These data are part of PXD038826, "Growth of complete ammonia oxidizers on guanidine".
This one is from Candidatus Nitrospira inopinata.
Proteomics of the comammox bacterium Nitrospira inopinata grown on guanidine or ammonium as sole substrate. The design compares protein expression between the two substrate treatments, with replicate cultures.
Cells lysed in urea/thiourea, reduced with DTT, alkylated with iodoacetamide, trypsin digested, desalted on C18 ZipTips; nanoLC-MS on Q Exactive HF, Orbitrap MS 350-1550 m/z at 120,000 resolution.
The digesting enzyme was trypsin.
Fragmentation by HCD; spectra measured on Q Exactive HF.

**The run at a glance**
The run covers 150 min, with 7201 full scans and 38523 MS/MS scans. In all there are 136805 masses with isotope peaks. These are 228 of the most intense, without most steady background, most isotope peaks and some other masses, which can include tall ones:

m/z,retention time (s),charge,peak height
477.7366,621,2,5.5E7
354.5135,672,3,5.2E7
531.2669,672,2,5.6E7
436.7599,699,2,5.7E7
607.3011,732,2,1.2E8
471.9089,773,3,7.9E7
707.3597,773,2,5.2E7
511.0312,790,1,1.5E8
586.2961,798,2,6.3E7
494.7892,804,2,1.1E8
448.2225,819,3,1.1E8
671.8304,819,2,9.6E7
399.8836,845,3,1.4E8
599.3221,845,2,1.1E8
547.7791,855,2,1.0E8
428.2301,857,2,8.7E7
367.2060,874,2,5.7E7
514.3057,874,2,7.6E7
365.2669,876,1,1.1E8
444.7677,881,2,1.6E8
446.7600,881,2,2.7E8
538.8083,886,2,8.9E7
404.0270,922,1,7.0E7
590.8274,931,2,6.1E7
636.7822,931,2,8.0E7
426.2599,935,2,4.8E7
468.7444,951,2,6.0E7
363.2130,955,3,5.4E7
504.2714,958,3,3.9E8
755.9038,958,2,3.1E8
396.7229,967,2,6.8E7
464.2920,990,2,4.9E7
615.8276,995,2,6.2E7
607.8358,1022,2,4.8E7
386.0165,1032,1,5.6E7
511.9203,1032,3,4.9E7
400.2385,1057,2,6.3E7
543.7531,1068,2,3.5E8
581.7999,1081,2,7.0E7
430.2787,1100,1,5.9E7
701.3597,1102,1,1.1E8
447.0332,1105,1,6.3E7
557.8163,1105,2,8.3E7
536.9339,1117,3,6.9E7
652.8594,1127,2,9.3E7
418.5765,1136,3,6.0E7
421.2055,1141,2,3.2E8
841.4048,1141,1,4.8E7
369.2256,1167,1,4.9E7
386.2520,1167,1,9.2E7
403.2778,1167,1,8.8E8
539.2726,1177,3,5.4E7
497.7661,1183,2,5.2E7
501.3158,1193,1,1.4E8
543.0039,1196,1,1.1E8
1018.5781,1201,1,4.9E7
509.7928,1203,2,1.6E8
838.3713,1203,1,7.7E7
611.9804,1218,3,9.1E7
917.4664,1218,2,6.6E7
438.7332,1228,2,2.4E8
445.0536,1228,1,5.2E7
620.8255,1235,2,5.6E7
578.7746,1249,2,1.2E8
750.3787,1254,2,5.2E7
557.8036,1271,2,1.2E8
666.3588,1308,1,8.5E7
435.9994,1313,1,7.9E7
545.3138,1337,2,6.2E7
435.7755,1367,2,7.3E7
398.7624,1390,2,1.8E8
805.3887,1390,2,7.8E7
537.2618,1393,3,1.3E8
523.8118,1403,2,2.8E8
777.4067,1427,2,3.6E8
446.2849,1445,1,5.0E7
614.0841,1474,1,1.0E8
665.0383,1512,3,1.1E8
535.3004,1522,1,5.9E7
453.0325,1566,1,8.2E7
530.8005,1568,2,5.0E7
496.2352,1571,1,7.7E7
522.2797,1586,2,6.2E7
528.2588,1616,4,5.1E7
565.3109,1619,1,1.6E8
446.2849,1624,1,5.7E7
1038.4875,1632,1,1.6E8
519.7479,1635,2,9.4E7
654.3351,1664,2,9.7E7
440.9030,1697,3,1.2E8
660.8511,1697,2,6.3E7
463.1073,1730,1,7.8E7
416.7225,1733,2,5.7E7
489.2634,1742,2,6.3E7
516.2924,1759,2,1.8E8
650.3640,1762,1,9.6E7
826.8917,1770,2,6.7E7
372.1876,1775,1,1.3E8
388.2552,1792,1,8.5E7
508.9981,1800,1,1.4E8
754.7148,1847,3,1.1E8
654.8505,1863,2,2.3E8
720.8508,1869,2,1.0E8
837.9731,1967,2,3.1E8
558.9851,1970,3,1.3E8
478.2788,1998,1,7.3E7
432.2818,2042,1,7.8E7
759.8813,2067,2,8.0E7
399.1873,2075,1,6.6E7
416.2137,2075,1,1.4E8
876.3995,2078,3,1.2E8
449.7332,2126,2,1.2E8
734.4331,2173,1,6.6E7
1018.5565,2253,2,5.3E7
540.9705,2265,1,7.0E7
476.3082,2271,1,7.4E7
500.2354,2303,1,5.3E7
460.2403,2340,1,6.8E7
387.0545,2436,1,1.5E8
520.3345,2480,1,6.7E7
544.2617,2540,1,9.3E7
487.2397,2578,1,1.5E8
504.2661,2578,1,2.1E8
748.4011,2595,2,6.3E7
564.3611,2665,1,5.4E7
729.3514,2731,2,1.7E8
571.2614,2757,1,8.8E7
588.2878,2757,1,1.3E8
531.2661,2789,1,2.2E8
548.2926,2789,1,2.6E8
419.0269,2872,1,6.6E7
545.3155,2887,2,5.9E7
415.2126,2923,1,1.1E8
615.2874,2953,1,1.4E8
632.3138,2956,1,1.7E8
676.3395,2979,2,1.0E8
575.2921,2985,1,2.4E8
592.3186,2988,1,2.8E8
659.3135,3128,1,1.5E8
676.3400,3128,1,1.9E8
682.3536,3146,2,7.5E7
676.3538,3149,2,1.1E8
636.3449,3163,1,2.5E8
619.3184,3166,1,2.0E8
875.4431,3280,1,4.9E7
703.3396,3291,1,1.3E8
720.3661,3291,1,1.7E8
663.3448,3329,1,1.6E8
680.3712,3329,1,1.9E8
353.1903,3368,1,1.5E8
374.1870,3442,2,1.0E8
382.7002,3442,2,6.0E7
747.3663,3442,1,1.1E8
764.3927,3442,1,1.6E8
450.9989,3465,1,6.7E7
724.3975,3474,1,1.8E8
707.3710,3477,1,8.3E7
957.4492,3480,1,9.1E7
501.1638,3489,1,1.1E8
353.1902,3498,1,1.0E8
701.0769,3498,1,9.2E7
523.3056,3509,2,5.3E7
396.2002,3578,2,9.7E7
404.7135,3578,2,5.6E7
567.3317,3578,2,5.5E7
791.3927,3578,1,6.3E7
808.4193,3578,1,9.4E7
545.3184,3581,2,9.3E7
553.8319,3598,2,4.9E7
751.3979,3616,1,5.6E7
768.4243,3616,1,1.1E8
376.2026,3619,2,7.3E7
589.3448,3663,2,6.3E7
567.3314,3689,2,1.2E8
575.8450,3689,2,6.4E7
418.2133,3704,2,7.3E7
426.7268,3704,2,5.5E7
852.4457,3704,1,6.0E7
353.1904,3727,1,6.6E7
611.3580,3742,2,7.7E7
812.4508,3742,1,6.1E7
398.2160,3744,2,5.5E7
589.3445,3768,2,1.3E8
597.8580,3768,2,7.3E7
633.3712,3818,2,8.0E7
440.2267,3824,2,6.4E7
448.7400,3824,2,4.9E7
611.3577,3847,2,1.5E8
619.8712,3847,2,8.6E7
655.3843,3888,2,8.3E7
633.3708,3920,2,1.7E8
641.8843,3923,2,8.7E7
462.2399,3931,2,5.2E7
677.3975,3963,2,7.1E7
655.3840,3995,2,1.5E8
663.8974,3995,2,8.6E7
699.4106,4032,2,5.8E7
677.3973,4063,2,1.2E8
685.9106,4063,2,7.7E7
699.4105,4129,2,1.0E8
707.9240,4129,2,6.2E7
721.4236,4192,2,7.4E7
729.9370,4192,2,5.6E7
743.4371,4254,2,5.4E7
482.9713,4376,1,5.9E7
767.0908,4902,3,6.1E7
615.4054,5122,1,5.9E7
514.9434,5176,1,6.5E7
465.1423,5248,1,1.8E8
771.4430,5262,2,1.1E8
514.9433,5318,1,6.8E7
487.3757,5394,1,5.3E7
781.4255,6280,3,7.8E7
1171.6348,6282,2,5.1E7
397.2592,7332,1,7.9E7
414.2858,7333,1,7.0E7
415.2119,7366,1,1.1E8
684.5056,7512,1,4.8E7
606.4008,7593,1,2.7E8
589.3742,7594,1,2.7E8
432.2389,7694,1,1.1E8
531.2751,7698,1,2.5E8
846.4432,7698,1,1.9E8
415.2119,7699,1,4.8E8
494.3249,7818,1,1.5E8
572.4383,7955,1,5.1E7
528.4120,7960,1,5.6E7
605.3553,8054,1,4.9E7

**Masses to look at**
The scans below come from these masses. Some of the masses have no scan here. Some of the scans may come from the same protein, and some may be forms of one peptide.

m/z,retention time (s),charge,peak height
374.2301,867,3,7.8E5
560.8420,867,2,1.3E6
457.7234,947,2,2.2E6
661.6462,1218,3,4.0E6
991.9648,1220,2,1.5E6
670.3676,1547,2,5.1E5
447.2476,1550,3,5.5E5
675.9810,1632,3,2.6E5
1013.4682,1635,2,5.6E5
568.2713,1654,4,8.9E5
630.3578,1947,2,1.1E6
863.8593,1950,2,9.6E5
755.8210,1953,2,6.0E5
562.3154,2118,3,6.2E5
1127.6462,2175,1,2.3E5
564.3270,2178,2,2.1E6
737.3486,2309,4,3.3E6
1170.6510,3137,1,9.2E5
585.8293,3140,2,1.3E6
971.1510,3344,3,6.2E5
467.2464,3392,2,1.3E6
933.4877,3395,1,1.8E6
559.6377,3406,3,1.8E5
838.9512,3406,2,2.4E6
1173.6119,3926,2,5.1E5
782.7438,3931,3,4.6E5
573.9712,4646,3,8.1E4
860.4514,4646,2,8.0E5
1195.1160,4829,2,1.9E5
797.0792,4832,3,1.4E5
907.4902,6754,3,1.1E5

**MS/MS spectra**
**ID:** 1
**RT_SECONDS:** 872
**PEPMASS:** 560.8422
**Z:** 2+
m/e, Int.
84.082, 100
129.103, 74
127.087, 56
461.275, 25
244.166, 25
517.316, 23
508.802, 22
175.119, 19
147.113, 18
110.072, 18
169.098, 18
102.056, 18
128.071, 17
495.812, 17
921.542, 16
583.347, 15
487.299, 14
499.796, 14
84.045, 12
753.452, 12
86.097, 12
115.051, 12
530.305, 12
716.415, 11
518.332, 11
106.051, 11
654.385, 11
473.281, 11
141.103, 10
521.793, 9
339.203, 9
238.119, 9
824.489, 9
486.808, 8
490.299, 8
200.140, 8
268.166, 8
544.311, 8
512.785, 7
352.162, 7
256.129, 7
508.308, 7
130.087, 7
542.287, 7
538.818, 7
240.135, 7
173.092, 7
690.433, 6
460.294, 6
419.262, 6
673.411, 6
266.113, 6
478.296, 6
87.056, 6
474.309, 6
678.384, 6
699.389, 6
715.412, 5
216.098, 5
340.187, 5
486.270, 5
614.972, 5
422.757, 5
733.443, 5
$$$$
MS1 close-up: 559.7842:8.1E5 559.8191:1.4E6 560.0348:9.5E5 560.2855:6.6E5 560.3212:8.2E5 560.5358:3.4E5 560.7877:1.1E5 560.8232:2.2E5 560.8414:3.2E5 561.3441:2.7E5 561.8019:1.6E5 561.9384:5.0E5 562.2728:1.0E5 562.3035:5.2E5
Matches:
  KAPAVAPIEPK [99%]
From: Histone protein (NITINOP_1822, A0A0S4KU28, Candidatus Nitrospira)
Peaks accounted for: 84.082 (imm. K-17), 129.103 (y1-18), 461.275 (y9^2), 244.166 (y2), 147.113 (y1), 102.056 (imm. E), 921.542 (y9), 583.347 (y5), 84.045 (imm. E-18), 753.452 (y7), 86.097 (imm. L/I), 654.385 (y6), 824.489 (y8), 200.140 (b2), 130.087 (y1-17)

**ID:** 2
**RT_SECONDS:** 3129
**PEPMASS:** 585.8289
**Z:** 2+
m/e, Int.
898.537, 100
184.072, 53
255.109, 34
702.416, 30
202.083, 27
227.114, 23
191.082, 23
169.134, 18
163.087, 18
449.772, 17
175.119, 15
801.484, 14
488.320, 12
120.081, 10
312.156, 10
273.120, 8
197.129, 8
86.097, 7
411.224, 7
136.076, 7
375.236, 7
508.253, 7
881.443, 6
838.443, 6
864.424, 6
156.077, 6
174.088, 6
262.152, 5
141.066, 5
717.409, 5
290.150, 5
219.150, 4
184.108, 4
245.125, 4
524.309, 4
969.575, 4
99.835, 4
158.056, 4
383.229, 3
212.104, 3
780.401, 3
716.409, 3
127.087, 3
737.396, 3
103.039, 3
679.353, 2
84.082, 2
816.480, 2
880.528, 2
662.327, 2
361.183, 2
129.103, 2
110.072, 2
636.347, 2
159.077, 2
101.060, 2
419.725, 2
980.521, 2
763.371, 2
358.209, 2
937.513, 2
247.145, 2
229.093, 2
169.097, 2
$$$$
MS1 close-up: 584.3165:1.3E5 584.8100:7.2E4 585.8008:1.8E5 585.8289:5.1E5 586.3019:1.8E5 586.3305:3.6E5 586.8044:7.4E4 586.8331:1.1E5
Matches:
  (carb)-GTAPVDVILSR [85%]
From: Haemolysin-type calcium binding-related domain-containing protein (NITINOP_3209, A0A0S4KVM6, Candidatus Nitrospira)
Peaks accounted for: 898.537 (y8), 184.072 (b2-18), 255.109 (b3-18), 702.416 (y6), 202.083 (b2), 169.134 (int. PV-28), 449.772 (y8^2), 175.119 (y1), 801.484 (y7), 488.320 (y4), 312.156 (int. PVD), 273.120 (b3), 197.129 (int. PV), 86.097 (imm. L/I), 411.224 (int. PVDV), 375.236 (y3), 174.088 (a2), 262.152 (y2), 245.125 (a3), 524.309 (int. PVDVI), 969.575 (y9), 880.528 (y8-18), 358.209 (y3-17), 169.097 (int. AP)

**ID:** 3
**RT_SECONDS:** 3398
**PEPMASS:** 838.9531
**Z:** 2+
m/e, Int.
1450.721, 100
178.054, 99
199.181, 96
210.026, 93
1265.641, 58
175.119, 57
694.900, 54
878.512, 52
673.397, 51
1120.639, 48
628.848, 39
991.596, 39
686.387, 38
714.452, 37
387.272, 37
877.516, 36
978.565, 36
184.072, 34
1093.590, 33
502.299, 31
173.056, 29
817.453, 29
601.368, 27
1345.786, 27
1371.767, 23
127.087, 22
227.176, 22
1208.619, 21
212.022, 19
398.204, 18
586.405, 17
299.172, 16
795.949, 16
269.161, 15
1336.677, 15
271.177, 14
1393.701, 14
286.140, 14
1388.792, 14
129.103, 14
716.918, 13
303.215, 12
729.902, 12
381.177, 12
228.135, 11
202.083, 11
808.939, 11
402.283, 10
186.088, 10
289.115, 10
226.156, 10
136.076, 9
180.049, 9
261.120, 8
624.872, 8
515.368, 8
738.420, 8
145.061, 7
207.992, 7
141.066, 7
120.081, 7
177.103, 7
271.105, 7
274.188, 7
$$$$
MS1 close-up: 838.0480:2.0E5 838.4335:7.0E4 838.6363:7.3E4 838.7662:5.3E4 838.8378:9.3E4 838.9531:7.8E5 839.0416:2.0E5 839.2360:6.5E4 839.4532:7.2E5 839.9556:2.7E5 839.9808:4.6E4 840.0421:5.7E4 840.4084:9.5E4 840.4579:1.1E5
Matches:
  LIGGAGDDTYLVDLVR [99%]
From: Haemolysin-type calcium binding-related domain-containing protein (NITINOP_3209, A0A0S4KVM6, Candidatus Nitrospira)
Peaks accounted for: 1450.721 (y14), 199.181 (a2), 1265.641 (y11), 175.119 (y1), 714.452 (y6), 387.272 (y3), 877.516 (y7), 978.565 (y8), 1093.590 (y9), 502.299 (y4), 601.368 (y5), 227.176 (b2), 1208.619 (y10), 299.172 (int. IGGA), 1336.677 (y12), 1393.701 (y13), 228.135 (int. IGG), 186.088 (int. GGA), 136.076 (imm. Y), 274.188 (y2)

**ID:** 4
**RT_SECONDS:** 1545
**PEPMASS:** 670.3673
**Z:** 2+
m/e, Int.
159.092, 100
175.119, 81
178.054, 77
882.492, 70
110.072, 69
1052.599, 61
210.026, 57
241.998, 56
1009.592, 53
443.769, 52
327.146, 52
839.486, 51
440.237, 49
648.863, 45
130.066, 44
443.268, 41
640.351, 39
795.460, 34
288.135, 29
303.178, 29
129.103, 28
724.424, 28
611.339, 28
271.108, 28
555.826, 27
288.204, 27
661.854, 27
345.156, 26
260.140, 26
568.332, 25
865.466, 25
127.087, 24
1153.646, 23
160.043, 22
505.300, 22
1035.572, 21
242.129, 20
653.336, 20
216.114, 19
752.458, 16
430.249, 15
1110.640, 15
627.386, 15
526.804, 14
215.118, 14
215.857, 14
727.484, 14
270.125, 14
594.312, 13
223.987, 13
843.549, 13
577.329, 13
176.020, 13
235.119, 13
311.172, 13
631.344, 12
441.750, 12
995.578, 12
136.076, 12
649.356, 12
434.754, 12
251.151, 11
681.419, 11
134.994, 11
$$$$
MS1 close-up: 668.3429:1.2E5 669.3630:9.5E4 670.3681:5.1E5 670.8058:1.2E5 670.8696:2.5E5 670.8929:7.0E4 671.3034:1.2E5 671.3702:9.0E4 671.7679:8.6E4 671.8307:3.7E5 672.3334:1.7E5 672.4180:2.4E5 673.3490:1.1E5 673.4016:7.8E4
Matches:
  WTGLSAIK(carb)HQR [90%]
From: Putative Vitamin B12 import system, periplasmic binding protein BtuF (NITINOP_2546, A0A0S4KWH2, Candidatus Nitrospira)
Peaks accounted for: 159.092 (imm. W), 175.119 (y1), 882.492 (y7), 110.072 (imm. H), 1052.599 (y9), 327.146 (b3-18), 440.237 (y3), 795.460 (y6), 288.135 (b2), 303.178 (y2), 724.424 (y5), 611.339 (y4), 661.854 (prec-17^2), 345.156 (b3), 260.140 (a2), 865.466 (y7-17), 1153.646 (y10), 1035.572 (y9-17), 526.804 (y9^2), 270.125 (b2-18), 594.312 (y4-17), 577.329 (y10^2), 441.750 (y7^2), 995.578 (y8)

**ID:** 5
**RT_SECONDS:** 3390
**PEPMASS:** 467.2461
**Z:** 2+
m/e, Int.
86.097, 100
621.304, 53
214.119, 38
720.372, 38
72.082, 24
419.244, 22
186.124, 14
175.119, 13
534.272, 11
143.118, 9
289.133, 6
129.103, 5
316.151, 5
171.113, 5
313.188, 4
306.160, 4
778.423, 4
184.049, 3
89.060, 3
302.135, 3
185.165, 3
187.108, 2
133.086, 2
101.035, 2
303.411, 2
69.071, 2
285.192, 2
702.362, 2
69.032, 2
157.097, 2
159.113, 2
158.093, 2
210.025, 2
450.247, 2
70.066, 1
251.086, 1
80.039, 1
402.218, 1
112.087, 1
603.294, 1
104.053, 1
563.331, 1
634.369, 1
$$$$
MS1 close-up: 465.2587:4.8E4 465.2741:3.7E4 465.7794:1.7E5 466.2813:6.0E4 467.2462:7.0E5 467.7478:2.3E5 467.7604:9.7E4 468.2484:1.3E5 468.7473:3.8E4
Matches:
  (carb)-GIVSDLMR [85%]
From: Haemolysin-type calcium binding-related domain-containing protein (NITINOP_3209, A0A0S4KVM6, Candidatus Nitrospira)
Peaks accounted for: 86.097 (imm. L/I), 621.304 (y5), 214.119 (b2), 720.372 (y6), 72.082 (imm. V), 419.244 (y3), 186.124 (a2), 175.119 (y1), 534.272 (y4), 289.133 (y2-17), 316.151 (int. SDL), 313.188 (b3), 306.160 (y2), 302.135 (int. VSD), 187.108 (int. VS), 101.035 (b1), 285.192 (a3), 702.362 (y6-18), 159.113 (int. VS-28), 158.093 (y1-17), 402.218 (y3-17), 112.087 (imm. R-17), 603.294 (y5-18), 104.053 (imm. M)

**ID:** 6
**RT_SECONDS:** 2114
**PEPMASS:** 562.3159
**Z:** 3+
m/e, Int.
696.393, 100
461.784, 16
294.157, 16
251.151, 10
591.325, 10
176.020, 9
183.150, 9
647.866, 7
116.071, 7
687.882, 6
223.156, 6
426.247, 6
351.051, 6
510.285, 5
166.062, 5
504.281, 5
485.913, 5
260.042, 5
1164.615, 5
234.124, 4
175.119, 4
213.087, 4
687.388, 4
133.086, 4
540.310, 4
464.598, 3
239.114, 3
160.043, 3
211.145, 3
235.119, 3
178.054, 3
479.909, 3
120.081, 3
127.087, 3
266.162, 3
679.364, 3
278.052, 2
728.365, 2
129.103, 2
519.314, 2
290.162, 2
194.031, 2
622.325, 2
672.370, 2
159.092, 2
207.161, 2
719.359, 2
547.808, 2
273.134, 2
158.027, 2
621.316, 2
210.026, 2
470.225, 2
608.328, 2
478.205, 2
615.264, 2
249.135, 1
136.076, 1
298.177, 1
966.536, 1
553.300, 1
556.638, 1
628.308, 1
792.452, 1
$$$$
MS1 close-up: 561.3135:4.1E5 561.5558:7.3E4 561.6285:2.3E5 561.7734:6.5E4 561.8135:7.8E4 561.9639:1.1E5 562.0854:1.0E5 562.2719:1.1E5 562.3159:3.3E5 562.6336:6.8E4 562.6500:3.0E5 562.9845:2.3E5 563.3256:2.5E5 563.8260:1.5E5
Matches:
  (carb)-LHPISGDLLNRPGPR [85%]
From: Putative Vitamin B12 import system, periplasmic binding protein BtuF (NITINOP_2546, A0A0S4KWH2, Candidatus Nitrospira)
Peaks accounted for: 696.393 (y6), 461.784 (y8^2), 294.157 (b2), 591.325 (b5), 183.150 (int. PI-28), 647.866 (y12^2), 687.882 (y13-17^2), 426.247 (y4), 510.285 (y14^3), 1164.615 (y11-17), 175.119 (y1), 687.388 (y13-18^2), 464.598 (y13^3), 211.145 (int. PI), 235.119 (int. HP), 266.162 (a2), 679.364 (y6-17), 129.103 (a1), 547.808 (y10^2), 470.225 (int. PISGD), 298.177 (int. PIS), 556.638 (prec-17^3), 792.452 (y7-17)

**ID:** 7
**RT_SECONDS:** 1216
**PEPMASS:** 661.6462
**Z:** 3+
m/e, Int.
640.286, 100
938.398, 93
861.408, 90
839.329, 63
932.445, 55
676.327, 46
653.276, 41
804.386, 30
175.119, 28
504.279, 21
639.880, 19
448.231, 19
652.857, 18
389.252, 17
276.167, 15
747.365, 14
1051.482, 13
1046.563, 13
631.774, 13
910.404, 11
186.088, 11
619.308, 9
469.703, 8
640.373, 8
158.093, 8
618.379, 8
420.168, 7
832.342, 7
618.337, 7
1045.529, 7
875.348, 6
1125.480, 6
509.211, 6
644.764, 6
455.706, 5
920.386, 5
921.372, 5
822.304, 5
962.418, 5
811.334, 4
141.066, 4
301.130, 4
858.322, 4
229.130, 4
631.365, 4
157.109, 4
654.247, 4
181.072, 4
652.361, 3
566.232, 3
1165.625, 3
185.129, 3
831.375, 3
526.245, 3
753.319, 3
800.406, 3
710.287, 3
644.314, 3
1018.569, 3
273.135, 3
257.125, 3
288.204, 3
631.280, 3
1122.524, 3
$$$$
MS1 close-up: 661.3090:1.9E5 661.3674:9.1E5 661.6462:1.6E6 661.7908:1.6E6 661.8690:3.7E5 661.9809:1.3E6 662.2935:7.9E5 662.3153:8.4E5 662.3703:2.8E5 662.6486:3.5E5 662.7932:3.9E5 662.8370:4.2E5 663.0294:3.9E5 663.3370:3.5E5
Matches:
  NAADHGSGEVIAGGAGDDTIR [99%]
From: Haemolysin-type calcium binding-related domain-containing protein (NITINOP_3209, A0A0S4KVM6, Candidatus Nitrospira)
Peaks accounted for: 938.398 (b10), 861.408 (y9), 839.329 (b9), 932.445 (y10), 676.327 (y6), 804.386 (y8), 175.119 (y1), 504.279 (y4), 389.252 (y3), 747.365 (y7), 1051.482 (b11), 910.404 (a10), 186.088 (b2), 619.308 (y5), 469.703 (b10^2), 158.093 (a2), 420.168 (b9^2), 1045.529 (y11), 509.211 (b5), 920.386 (b10-18), 921.372 (b10-17), 822.304 (b9-17), 811.334 (a9), 229.130 (a3), 157.109 (y1-18), 566.232 (b6), 185.129 (int. IA), 526.245 (b11^2), 710.287 (b8), 257.125 (b3), 288.204 (y2), 1122.524 (b12)

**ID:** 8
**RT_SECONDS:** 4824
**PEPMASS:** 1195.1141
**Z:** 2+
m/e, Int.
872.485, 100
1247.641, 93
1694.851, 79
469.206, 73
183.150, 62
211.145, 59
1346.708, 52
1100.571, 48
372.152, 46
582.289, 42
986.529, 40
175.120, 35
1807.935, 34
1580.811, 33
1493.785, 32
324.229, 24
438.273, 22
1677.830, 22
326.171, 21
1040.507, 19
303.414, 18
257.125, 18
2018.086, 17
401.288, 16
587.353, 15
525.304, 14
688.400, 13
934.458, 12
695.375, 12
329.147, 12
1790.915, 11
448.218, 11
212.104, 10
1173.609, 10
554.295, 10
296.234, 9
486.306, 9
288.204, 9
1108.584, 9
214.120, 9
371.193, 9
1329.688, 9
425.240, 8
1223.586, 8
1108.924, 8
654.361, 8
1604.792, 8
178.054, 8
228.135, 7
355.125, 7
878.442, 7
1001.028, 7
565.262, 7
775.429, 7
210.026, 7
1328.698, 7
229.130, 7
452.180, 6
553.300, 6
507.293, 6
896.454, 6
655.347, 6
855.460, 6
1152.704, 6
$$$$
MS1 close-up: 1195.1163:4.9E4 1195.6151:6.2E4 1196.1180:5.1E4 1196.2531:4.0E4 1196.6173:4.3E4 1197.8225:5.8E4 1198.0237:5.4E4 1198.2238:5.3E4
Matches:
  (carb)-NVDPIINSFVFNNPSTGELLR [85%]
From: Haemolysin-type calcium binding-related domain-containing protein (NITINOP_3209, A0A0S4KVM6, Candidatus Nitrospira)
Peaks accounted for: 872.485 (y8), 1247.641 (y11), 1694.851 (y15), 469.206 (b4), 183.150 (int. PI-28), 211.145 (int. PI), 1346.708 (y12), 1100.571 (y10), 372.152 (b3), 582.289 (b5), 986.529 (y9), 175.120 (y1), 1807.935 (y16), 1580.811 (y14), 1493.785 (y13), 324.229 (int. PII), 438.273 (int. PIIN), 1677.830 (y15-17), 326.171 (int. DPI), 257.125 (b2), 2018.086 (y18), 401.288 (y3), 587.353 (y5), 525.304 (int. PIINS), 688.400 (y6), 695.375 (b6), 1790.915 (y16-17), 448.218 (int. NSFV), 212.104 (int. NP), 554.295 (a5), 288.204 (y2), 1329.688 (y12-17), 425.240 (int. VDPI), 228.135 (int. IN), 355.125 (b3-17), 878.442 (b8-18), 1001.028 (y18-17^2), 565.262 (b5-17), 775.429 (y7), 1328.698 (y12-18), 229.130 (a2), 452.180 (b4-17), 896.454 (b8), 855.460 (y8-17)

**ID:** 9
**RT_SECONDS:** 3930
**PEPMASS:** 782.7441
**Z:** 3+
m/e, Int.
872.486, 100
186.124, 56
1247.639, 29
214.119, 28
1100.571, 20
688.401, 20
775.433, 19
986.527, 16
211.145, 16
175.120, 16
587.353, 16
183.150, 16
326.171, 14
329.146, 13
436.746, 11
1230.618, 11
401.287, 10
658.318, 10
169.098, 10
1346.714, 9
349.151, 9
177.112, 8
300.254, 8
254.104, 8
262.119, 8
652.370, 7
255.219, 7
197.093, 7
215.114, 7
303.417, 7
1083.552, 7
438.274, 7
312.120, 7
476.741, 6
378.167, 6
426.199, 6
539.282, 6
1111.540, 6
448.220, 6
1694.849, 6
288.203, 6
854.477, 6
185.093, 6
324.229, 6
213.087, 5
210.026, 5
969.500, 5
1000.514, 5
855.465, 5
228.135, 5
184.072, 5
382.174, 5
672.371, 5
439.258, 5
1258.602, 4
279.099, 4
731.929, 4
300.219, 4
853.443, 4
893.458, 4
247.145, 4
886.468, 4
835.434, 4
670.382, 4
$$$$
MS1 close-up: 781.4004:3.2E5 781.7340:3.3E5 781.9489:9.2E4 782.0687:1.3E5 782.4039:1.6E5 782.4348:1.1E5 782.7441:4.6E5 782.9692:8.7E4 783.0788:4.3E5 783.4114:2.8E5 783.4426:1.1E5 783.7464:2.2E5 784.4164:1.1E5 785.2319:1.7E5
Relative to scan 8, the neutral mass is about 43.00 Da lighter. Recurring here: scan 8's y6, y7, y8, y9, y10, y11, y12 and y15. Moved by the same mass: that scan's b2 to 214.119, b3 to 329.146, b4 to 426.199, b5 to 539.282, b6 to 652.370.
Matches:
  NVDPIINSFVFNNPSTGELLR [99%]
From: Haemolysin-type calcium binding-related domain-containing protein (NITINOP_3209, A0A0S4KVM6, Candidatus Nitrospira)
Peaks accounted for: 872.486 (y8), 186.124 (a2), 1247.639 (y11), 214.119 (b2), 1100.571 (y10), 688.401 (y6), 775.433 (y7), 986.527 (y9), 211.145 (int. PI), 175.120 (y1), 587.353 (y5), 183.150 (int. PI-28), 326.171 (int. DPI), 329.146 (b3), 436.746 (y8^2), 1230.618 (y11-17), 401.287 (y3), 1346.714 (y12), 349.151 (int. NSF), 262.119 (int. FN), 652.370 (b6), 197.093 (b2-17), 1083.552 (y10-17), 438.274 (int. PIIN), 312.120 (b3-17), 426.199 (b4), 539.282 (b5), 448.220 (int. NSFV), 1694.849 (y15), 288.203 (y2), 854.477 (y8-18), 185.093 (int. PS), 324.229 (int. PII), 213.087 (int. DP), 969.500 (y9-17), 1000.514 (b9), 855.465 (y8-17), 228.135 (int. IN), 672.371 (int. PIINSF), 439.258 (int. DPII), 853.443 (b8), 247.145 (int. FV), 835.434 (b8-18)

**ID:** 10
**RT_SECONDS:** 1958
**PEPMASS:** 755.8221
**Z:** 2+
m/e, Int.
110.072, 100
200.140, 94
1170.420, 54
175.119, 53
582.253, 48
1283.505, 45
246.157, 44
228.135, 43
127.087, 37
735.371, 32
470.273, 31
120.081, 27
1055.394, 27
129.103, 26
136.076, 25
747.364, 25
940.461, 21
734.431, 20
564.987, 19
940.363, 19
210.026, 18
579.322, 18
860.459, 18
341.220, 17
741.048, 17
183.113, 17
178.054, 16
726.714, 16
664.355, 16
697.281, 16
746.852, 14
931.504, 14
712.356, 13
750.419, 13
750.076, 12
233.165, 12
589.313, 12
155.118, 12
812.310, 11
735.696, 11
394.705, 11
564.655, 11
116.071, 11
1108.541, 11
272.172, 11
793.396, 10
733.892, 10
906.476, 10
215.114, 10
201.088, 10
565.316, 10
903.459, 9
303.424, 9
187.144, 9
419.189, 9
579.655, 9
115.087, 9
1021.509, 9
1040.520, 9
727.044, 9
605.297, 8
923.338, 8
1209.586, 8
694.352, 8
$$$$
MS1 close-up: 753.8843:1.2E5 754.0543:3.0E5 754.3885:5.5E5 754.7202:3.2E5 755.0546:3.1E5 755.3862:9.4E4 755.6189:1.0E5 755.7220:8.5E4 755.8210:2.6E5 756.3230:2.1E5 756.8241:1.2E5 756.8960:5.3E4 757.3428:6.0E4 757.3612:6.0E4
Matches:
  NLLDDQDDYRDE [99%]
From: Histone protein (NITINOP_1822, A0A0S4KU28, Candidatus Nitrospira)
Peaks accounted for: 200.140 (a2), 1170.420 (y9), 582.253 (y4), 1283.505 (y10), 228.135 (b2), 1055.394 (y8), 136.076 (imm. Y), 940.363 (y7), 341.220 (b3), 697.281 (y5), 812.310 (y6), 419.189 (y3), 923.338 (y7-17)

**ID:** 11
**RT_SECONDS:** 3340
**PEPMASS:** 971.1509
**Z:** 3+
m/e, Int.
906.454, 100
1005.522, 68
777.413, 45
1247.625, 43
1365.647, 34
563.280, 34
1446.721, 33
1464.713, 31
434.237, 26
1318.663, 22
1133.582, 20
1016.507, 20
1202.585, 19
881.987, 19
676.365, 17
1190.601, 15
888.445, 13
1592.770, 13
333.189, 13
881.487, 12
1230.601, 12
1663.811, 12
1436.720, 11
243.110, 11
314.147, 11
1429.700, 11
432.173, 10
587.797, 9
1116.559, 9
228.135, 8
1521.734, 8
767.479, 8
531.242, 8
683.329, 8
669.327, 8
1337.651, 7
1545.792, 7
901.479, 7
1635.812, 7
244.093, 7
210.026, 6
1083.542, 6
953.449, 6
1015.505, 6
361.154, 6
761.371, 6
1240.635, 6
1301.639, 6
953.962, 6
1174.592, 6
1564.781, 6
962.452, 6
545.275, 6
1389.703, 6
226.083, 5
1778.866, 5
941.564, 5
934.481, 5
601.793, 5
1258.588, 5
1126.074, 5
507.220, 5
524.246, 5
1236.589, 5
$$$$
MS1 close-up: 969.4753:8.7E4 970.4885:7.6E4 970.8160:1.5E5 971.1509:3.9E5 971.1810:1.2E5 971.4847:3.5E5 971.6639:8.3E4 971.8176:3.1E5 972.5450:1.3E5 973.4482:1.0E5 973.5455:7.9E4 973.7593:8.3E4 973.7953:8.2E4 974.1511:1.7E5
Matches:
  TSDQVTIRDWYVGAANQVETIETGTR selected as M+1 [99%]
From: Haemolysin-type calcium binding-related domain-containing protein (NITINOP_3209, A0A0S4KVM6, Candidatus Nitrospira)
Peaks accounted for: 906.454 (y8), 1005.522 (y9), 777.413 (y7), 1247.625 (y11), 1365.647 (b11), 563.280 (y5), 1446.721 (y14), 1464.713 (b12), 434.237 (y4), 1318.663 (y12), 1133.582 (y10), 1016.507 (b9), 1202.585 (b10), 676.365 (y6), 1190.601 (y21^2), 888.445 (y8-18), 1592.770 (b14), 333.189 (y3), 1230.601 (y11-17), 1663.811 (b15), 1436.720 (a12), 243.110 (int. NQ), 314.147 (int. ANQ), 1429.700 (y14-17), 432.173 (b4), 1116.559 (y10-17), 228.135 (int. QV), 1521.734 (b13), 531.242 (b5), 683.329 (b11^2), 1337.651 (a11), 1545.792 (y15), 901.479 (b8), 1635.812 (a15), 244.093 (int. DQ), 1083.542 (y19^2), 761.371 (b13^2), 1301.639 (y12-17), 1174.592 (b21^2), 1564.781 (a14), 545.275 (y5-18), 1389.703 (y13), 601.793 (b10^2)

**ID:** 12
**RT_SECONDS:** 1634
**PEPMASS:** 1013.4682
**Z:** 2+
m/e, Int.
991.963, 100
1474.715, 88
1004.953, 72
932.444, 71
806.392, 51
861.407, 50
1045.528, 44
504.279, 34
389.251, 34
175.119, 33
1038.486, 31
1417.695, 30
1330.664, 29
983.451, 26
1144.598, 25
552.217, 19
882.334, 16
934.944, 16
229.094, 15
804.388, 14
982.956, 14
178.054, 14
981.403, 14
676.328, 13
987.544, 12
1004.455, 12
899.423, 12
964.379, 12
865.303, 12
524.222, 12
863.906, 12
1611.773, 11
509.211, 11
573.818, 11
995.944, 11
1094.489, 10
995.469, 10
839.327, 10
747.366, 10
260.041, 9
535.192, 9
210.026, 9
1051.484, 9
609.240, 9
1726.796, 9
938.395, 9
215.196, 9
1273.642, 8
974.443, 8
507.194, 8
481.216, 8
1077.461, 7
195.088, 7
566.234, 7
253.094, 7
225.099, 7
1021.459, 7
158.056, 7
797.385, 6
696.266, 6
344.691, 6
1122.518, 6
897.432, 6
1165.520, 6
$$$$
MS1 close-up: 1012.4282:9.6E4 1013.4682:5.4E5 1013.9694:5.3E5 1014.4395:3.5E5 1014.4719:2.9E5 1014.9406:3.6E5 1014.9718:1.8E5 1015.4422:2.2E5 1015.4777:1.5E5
Relative to scan 7, the neutral mass is about 43.01 Da heavier. Recurring here: that scan's y3, y4, y6, y7, y8, y9, y10 and y11. Moved by the same mass: scan 7's b2 to 229.094, b5 to 552.217, b6 to 609.240, b9 to 882.334, b10 to 981.403.
Matches:
  (carb)-NAADHGSGEVIAGGAGDDTIR [85%]
From: Haemolysin-type calcium binding-related domain-containing protein (NITINOP_3209, A0A0S4KVM6, Candidatus Nitrospira)
Peaks accounted for: 1474.715 (y16), 1004.953 (prec-17^2), 932.444 (y10), 806.392 (y17^2), 861.407 (y9), 1045.528 (y11), 504.279 (y4), 389.251 (y3), 175.119 (y1), 1417.695 (y15), 1330.664 (y14), 1144.598 (y12), 552.217 (b5), 882.334 (b9), 934.944 (y20^2), 229.094 (b2), 804.388 (y8), 981.403 (b10), 676.328 (y6), 1004.455 (prec-18^2), 899.423 (y19^2), 964.379 (b10-17), 865.303 (b9-17), 524.222 (a5), 863.906 (y18^2), 1611.773 (y17), 1094.489 (b11), 747.366 (y7), 535.192 (b5-17), 609.240 (b6), 1726.796 (y18), 1273.642 (y13), 1077.461 (b11-17), 195.088 (int. HG), 253.094 (int. DH), 225.099 (int. DH-28), 158.056 (b1), 797.385 (y17-18^2), 696.266 (b7), 1165.520 (b12)

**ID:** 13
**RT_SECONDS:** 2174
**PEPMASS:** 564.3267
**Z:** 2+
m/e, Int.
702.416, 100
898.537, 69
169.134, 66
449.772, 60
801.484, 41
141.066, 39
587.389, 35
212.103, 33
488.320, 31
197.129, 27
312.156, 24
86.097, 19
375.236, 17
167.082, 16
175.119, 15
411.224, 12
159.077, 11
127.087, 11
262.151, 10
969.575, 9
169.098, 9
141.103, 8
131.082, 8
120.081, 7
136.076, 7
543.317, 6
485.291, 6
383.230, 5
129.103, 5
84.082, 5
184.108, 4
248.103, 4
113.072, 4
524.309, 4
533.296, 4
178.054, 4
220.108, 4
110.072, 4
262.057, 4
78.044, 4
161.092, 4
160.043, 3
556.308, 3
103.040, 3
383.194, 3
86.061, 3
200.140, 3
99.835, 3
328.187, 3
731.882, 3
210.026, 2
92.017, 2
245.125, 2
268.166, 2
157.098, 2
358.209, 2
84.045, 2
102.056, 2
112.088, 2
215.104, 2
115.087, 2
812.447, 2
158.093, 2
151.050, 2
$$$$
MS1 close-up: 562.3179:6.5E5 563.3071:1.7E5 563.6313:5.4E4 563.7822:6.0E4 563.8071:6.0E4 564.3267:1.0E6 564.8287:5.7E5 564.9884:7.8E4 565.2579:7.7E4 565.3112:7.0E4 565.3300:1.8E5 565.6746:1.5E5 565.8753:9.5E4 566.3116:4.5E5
Compared with scan 2, this peptide measures about 43.00 Da lighter. Shared peaks include that scan's y2, y3, y4, y6, y7, y8, y8^2 and y9. Moved by the same mass: scan 2's b2 to 159.077.
Matches:
  GTAPVDVILSR [99%]
From: Haemolysin-type calcium binding-related domain-containing protein (NITINOP_3209, A0A0S4KVM6, Candidatus Nitrospira)
Peaks accounted for: 702.416 (y6), 898.537 (y8), 169.134 (int. PV-28), 449.772 (y8^2), 801.484 (y7), 141.066 (b2-18), 587.389 (y5), 212.103 (b3-18), 488.320 (y4), 197.129 (int. PV), 312.156 (int. PVD), 86.097 (imm. L/I), 375.236 (y3), 175.119 (y1), 411.224 (int. PVDV), 159.077 (b2), 262.151 (y2), 969.575 (y9), 169.098 (int. AP), 141.103 (int. AP-28), 131.082 (a2), 485.291 (y9^2), 524.309 (int. PVDVI), 383.194 (int. APVD), 328.187 (int. DVI), 245.125 (y2-17), 268.166 (int. APV), 358.209 (y3-17), 112.088 (imm. R-17), 215.104 (int. VD), 158.093 (y1-17)

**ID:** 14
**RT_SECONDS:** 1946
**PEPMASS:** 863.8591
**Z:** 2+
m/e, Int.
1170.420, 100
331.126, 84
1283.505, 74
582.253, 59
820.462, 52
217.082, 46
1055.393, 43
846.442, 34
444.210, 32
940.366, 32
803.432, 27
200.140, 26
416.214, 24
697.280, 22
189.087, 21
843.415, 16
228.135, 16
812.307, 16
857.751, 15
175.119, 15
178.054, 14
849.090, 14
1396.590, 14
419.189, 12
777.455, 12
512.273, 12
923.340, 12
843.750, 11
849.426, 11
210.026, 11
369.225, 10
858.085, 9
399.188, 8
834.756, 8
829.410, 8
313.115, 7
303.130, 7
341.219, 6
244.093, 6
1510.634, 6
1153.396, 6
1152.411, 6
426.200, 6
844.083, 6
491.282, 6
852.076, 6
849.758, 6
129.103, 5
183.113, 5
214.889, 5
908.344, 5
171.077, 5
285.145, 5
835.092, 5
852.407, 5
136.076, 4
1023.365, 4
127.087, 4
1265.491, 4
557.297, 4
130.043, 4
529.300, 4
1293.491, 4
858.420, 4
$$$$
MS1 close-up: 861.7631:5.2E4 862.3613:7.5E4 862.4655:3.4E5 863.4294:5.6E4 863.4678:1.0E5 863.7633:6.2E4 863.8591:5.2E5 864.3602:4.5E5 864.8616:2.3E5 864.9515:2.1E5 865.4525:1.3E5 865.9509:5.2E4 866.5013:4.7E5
Compared with scan 10, the neutral mass is about 216.07 Da heavier. Shared peaks include scan 10's y3, y4, y5, y6, y7, y8, y9 and y10. Moved by the same mass: scan 10's b2 to 444.210 (b4 here), b3 to 557.297 (b5 here).
Matches:
  SENLLDDQDDYRDE [99%]
From: Histone protein (NITINOP_1822, A0A0S4KU28, Candidatus Nitrospira)
Peaks accounted for: 1170.420 (y9), 331.126 (b3), 1283.505 (y10), 582.253 (y4), 217.082 (b2), 1055.393 (y8), 444.210 (b4), 940.366 (y7), 200.140 (int. NL-28), 416.214 (a4), 697.280 (y5), 189.087 (a2), 228.135 (int. NL), 812.307 (y6), 1396.590 (y11), 419.189 (y3), 923.340 (y7-17), 313.115 (b3-18), 303.130 (a3), 341.219 (int. NLL), 244.093 (int. EN), 1510.634 (y12), 1153.396 (y9-17), 1152.411 (y9-18), 426.200 (b4-18), 136.076 (imm. Y), 1265.491 (y10-18), 557.297 (b5), 529.300 (a5)

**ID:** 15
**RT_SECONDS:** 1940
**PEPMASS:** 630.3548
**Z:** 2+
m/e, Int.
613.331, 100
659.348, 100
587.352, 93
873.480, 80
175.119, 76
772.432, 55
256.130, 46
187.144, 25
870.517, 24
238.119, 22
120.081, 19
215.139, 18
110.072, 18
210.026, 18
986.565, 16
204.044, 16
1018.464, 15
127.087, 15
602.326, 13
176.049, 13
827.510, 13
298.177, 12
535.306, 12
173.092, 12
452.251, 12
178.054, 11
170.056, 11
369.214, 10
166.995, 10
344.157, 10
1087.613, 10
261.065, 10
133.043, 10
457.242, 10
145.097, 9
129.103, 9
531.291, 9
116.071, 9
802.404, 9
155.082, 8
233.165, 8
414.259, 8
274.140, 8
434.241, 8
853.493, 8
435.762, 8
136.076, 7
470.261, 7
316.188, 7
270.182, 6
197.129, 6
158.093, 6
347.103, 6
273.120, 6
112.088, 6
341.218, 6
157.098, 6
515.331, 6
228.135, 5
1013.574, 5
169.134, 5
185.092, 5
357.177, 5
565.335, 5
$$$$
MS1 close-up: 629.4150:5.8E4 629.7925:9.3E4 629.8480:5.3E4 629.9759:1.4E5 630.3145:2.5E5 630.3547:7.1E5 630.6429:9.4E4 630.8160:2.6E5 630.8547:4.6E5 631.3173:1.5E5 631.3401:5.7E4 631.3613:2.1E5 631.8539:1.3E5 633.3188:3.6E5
Matches:
  ATTLTLGANLER [99%]
From: Haemolysin-type calcium binding-related domain-containing protein (NITINOP_3209, A0A0S4KVM6, Candidatus Nitrospira)
Peaks accounted for: 659.348 (y6), 873.480 (y8), 175.119 (y1), 772.432 (y7), 256.130 (b3-18), 187.144 (int. TL-28), 215.139 (int. TL), 986.565 (y9), 602.326 (y5), 298.177 (int. TTL-18), 535.306 (y10-18^2), 173.092 (b2), 369.214 (b4-18), 1087.613 (y10), 145.097 (a2), 531.291 (y4), 155.082 (b2-18), 274.140 (b3), 470.261 (b5-18), 316.188 (int. TTL), 197.129 (int. TL-18), 158.093 (y1-17), 112.088 (imm. R-17), 228.135 (int. NL), 357.177 (int. NLE)

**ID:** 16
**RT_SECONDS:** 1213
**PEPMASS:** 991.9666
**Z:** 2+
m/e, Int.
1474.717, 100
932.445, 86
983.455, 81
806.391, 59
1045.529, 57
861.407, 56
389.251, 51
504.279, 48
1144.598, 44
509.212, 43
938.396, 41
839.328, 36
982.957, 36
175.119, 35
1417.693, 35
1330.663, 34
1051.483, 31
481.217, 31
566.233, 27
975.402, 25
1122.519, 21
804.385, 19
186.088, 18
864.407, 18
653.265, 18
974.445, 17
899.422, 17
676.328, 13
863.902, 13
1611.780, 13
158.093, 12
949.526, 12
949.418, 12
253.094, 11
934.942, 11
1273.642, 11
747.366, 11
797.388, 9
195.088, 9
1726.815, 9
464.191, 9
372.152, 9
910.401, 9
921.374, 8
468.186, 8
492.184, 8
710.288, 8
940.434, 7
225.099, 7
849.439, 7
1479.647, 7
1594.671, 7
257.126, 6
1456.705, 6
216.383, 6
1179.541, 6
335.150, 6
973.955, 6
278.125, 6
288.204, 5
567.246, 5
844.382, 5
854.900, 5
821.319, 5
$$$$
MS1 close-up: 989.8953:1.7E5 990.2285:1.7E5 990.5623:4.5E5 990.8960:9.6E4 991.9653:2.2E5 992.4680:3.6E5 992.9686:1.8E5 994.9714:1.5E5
The same neutral mass as scan 7, in a different charge state and at about the same time. Recurring here: scan 7's y3, y4, y6, y7, y8, y9, y10 and y11.
Matches:
  NAADHGSGEVIAGGAGDDTIR [99%]
From: Haemolysin-type calcium binding-related domain-containing protein (NITINOP_3209, A0A0S4KVM6, Candidatus Nitrospira)
Peaks accounted for: 1474.717 (y16), 932.445 (y10), 983.455 (prec-17^2), 806.391 (y17^2), 1045.529 (y11), 861.407 (y9), 389.251 (y3), 504.279 (y4), 1144.598 (y12), 509.212 (b5), 938.396 (b10), 839.328 (b9), 982.957 (prec-18^2), 175.119 (y1), 1417.693 (y15), 1330.663 (y14), 1051.483 (b11), 481.217 (a5), 566.233 (b6), 1122.519 (b12), 804.385 (y8), 186.088 (b2), 864.407 (y18^2 13C), 653.265 (b7), 899.422 (y19^2), 676.328 (y6), 863.902 (y18^2), 1611.780 (y17), 158.093 (a2), 253.094 (int. DH), 934.942 (y20^2), 1273.642 (y13), 747.366 (y7), 797.388 (y17-18^2), 195.088 (int. HG), 1726.815 (y18), 372.152 (b4), 910.401 (a10), 921.374 (b10-17), 492.184 (b5-17), 710.288 (b8), 225.099 (int. DH-28), 1479.647 (b17), 1594.671 (b18), 257.126 (b3), 1456.705 (y16-18), 1179.541 (b13), 288.204 (y2), 844.382 (y9-17), 854.900 (y18-18^2), 821.319 (b9-18)

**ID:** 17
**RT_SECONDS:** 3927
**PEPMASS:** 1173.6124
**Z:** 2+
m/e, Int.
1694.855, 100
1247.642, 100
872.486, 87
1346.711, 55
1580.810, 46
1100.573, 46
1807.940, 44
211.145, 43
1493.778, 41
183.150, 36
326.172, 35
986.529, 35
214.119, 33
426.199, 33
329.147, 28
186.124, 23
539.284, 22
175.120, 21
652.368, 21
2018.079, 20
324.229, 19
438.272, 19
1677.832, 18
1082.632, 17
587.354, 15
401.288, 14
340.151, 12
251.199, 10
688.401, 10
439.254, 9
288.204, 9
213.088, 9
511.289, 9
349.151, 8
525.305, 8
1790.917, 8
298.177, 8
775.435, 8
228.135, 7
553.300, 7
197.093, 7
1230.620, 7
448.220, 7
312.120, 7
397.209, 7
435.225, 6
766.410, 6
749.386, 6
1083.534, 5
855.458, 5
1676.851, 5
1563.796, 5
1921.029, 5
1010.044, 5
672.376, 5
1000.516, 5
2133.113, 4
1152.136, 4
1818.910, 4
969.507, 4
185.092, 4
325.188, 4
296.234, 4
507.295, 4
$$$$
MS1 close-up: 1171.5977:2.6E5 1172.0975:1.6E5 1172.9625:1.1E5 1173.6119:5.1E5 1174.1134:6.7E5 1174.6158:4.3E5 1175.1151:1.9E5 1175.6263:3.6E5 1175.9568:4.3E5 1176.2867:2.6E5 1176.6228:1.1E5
The same neutral mass as scan 9, at another charge and at about the same time. Recurring here: scan 9's y6, y7, y8, y9, y10, y11, y12 and y15.
Matches:
  NVDPIINSFVFNNPSTGELLR [99%]
From: Haemolysin-type calcium binding-related domain-containing protein (NITINOP_3209, A0A0S4KVM6, Candidatus Nitrospira)
Peaks accounted for: 1694.855 (y15), 1247.642 (y11), 872.486 (y8), 1346.711 (y12), 1580.810 (y14), 1100.573 (y10), 1807.940 (y16), 211.145 (int. PI), 1493.778 (y13), 183.150 (int. PI-28), 326.172 (int. DPI), 986.529 (y9), 214.119 (b2), 426.199 (b4), 329.147 (b3), 186.124 (a2), 539.284 (b5), 175.120 (y1), 652.368 (b6), 2018.079 (y18), 324.229 (int. PII), 438.272 (int. PIIN), 1677.832 (y15-17), 587.354 (y5), 401.288 (y3), 688.401 (y6), 439.254 (int. DPII), 288.204 (y2), 213.088 (int. DP), 511.289 (a5), 349.151 (int. NSF), 525.305 (int. PIINS), 1790.917 (y16-17), 775.435 (y7), 228.135 (int. IN), 197.093 (b2-17), 1230.620 (y11-17), 448.220 (int. NSFV), 312.120 (b3-17), 766.410 (b7), 749.386 (b7-17), 855.458 (y8-17), 1676.851 (y15-18), 1563.796 (y14-17), 1921.029 (y17), 672.376 (int. PIINSF), 1000.516 (b9), 2133.113 (y19), 969.507 (y9-17), 185.092 (int. PS)

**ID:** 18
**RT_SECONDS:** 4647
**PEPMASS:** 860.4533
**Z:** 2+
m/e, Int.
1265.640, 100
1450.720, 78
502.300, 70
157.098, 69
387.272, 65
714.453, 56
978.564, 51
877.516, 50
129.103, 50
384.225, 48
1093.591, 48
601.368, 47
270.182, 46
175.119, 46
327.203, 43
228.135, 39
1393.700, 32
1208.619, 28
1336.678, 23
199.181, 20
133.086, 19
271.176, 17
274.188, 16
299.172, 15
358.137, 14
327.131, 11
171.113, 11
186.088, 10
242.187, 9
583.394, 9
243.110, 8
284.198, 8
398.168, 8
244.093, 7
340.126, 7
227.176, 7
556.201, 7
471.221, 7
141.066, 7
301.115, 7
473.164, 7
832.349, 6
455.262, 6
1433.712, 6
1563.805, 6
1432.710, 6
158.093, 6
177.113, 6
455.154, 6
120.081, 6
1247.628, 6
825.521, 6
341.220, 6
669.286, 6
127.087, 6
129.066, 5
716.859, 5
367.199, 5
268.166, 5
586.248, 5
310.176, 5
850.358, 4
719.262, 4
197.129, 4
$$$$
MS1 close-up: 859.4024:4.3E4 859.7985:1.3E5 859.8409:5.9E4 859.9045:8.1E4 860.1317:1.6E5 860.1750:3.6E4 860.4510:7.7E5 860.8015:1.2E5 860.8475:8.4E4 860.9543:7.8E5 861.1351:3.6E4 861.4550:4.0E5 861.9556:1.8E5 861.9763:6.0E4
Compared with scan 3, the neutral mass is about 43.00 Da heavier. Shared peaks include scan 3's y7, y8, y9, y10, y11, y12, y13 and y14. Shifted by that mass: that scan's b2 to 270.182.
Matches:
  (carb)-LIGGAGDDTYLVDLVR [90%]
From: Haemolysin-type calcium binding-related domain-containing protein (NITINOP_3209, A0A0S4KVM6, Candidatus Nitrospira)
Peaks accounted for: 1265.640 (y11), 1450.720 (y14), 502.300 (y4), 157.098 (b1), 387.272 (y3), 714.453 (y6), 978.564 (y8), 877.516 (y7), 129.103 (a1), 384.225 (b4), 1093.591 (y9), 601.368 (y5), 270.182 (b2), 175.119 (y1), 327.203 (b3), 228.135 (int. IGG), 1393.700 (y13), 1208.619 (y10), 1336.678 (y12), 274.188 (y2), 299.172 (int. IGGA), 171.113 (int. IG), 186.088 (int. GGA), 242.187 (a2), 243.110 (int. GGAG), 244.093 (int. AGD), 301.115 (int. GAGD), 455.262 (b5), 1433.712 (y14-18 13C), 1563.805 (y15), 1432.710 (y14-18), 158.093 (y1-17), 1247.628 (y11-18), 129.066 (int. GA), 716.859 (y14-18^2)

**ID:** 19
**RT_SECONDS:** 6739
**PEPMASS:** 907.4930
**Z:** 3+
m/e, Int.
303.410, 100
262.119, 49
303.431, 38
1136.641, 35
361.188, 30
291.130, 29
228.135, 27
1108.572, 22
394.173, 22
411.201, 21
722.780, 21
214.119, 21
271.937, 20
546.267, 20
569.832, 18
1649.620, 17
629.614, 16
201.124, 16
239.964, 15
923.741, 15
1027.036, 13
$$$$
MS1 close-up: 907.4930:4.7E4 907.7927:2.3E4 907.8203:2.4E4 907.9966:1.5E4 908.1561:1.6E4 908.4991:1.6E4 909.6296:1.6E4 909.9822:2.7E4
Matches: unknown

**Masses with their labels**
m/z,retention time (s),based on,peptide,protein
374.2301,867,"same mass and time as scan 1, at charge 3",KAPAVAPIEPK,Histone protein (A0A0S4KU28)
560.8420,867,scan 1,KAPAVAPIEPK,Histone protein (A0A0S4KU28)
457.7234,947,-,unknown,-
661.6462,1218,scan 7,NAADHGSGEVIAGGAGDDTIR,Haemolysin-type calcium binding-related domain-containing protein (A0A0S4KVM6)
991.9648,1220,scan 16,NAADHGSGEVIAGGAGDDTIR,Haemolysin-type calcium binding-related domain-containing protein (A0A0S4KVM6)
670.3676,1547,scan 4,WTGLSAIK(carb)HQR,"Putative Vitamin B12 import system, periplasmic binding protein BtuF (A0A0S4KWH2)"
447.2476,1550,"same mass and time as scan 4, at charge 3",WTGLSAIK(carb)HQR,"Putative Vitamin B12 import system, periplasmic binding protein BtuF (A0A0S4KWH2)"
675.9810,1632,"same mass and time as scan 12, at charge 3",(carb)-NAADHGSGEVIAGGAGDDTIR,Haemolysin-type calcium binding-related domain-containing protein (A0A0S4KVM6)
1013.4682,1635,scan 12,(carb)-NAADHGSGEVIAGGAGDDTIR,Haemolysin-type calcium binding-related domain-containing protein (A0A0S4KVM6)
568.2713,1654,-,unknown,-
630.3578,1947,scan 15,ATTLTLGANLER,Haemolysin-type calcium binding-related domain-containing protein (A0A0S4KVM6)
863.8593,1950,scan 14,SENLLDDQDDYRDE,Histone protein (A0A0S4KU28)
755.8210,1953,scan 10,NLLDDQDDYRDE,Histone protein (A0A0S4KU28)
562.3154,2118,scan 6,(carb)-LHPISGDLLNRPGPR,"Putative Vitamin B12 import system, periplasmic binding protein BtuF (A0A0S4KWH2)"
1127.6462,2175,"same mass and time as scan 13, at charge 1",GTAPVDVILSR,Haemolysin-type calcium binding-related domain-containing protein (A0A0S4KVM6)
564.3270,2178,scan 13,GTAPVDVILSR,Haemolysin-type calcium binding-related domain-containing protein (A0A0S4KVM6)
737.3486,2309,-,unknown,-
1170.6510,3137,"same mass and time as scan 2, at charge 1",(carb)-GTAPVDVILSR,Haemolysin-type calcium binding-related domain-containing protein (A0A0S4KVM6)
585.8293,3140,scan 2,(carb)-GTAPVDVILSR,Haemolysin-type calcium binding-related domain-containing protein (A0A0S4KVM6)
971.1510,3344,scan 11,TSDQVTIRDWYVGAANQVETIETGTR selected as M+1,Haemolysin-type calcium binding-related domain-containing protein (A0A0S4KVM6)
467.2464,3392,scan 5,(carb)-GIVSDLMR,Haemolysin-type calcium binding-related domain-containing protein (A0A0S4KVM6)
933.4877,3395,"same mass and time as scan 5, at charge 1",(carb)-GIVSDLMR,Haemolysin-type calcium binding-related domain-containing protein (A0A0S4KVM6)
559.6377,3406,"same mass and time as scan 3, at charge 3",LIGGAGDDTYLVDLVR,Haemolysin-type calcium binding-related domain-containing protein (A0A0S4KVM6)
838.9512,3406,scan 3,LIGGAGDDTYLVDLVR,Haemolysin-type calcium binding-related domain-containing protein (A0A0S4KVM6)
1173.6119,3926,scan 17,NVDPIINSFVFNNPSTGELLR,Haemolysin-type calcium binding-related domain-containing protein (A0A0S4KVM6)
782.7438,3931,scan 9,NVDPIINSFVFNNPSTGELLR,Haemolysin-type calcium binding-related domain-containing protein (A0A0S4KVM6)
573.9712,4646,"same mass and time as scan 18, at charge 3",(carb)-LIGGAGDDTYLVDLVR,Haemolysin-type calcium binding-related domain-containing protein (A0A0S4KVM6)
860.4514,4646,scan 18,(carb)-LIGGAGDDTYLVDLVR,Haemolysin-type calcium binding-related domain-containing protein (A0A0S4KVM6)
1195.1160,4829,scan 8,(carb)-NVDPIINSFVFNNPSTGELLR,Haemolysin-type calcium binding-related domain-containing protein (A0A0S4KVM6)
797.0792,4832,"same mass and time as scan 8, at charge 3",(carb)-NVDPIINSFVFNNPSTGELLR,Haemolysin-type calcium binding-related domain-containing protein (A0A0S4KVM6)
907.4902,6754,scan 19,unknown,-

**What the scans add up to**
- Scans 1, 10 and 14: 3 peptides of Histone protein (NITINOP_1822, A0A0S4KU28, Candidatus Nitrospira). These scans cover residues 90-100 and 142-155 of its 155 residues.
- Scans 2, 3, 5, 7, 8, 9, 11, 12, 13, 15, 16, 17 and 18: 7 peptides of Haemolysin-type calcium binding-related domain-containing protein (NITINOP_3209, A0A0S4KVM6, Candidatus Nitrospira). These scans cover residues 82-102, 285-305, 601-616, 646-665, 758-768 and 780-805 of its 863 residues.
- Scans 4 and 6: 2 peptides of Putative Vitamin B12 import system, periplasmic binding protein BtuF (NITINOP_2546, A0A0S4KWH2, Candidatus Nitrospira). These scans cover residues 310-335 of its 366 residues.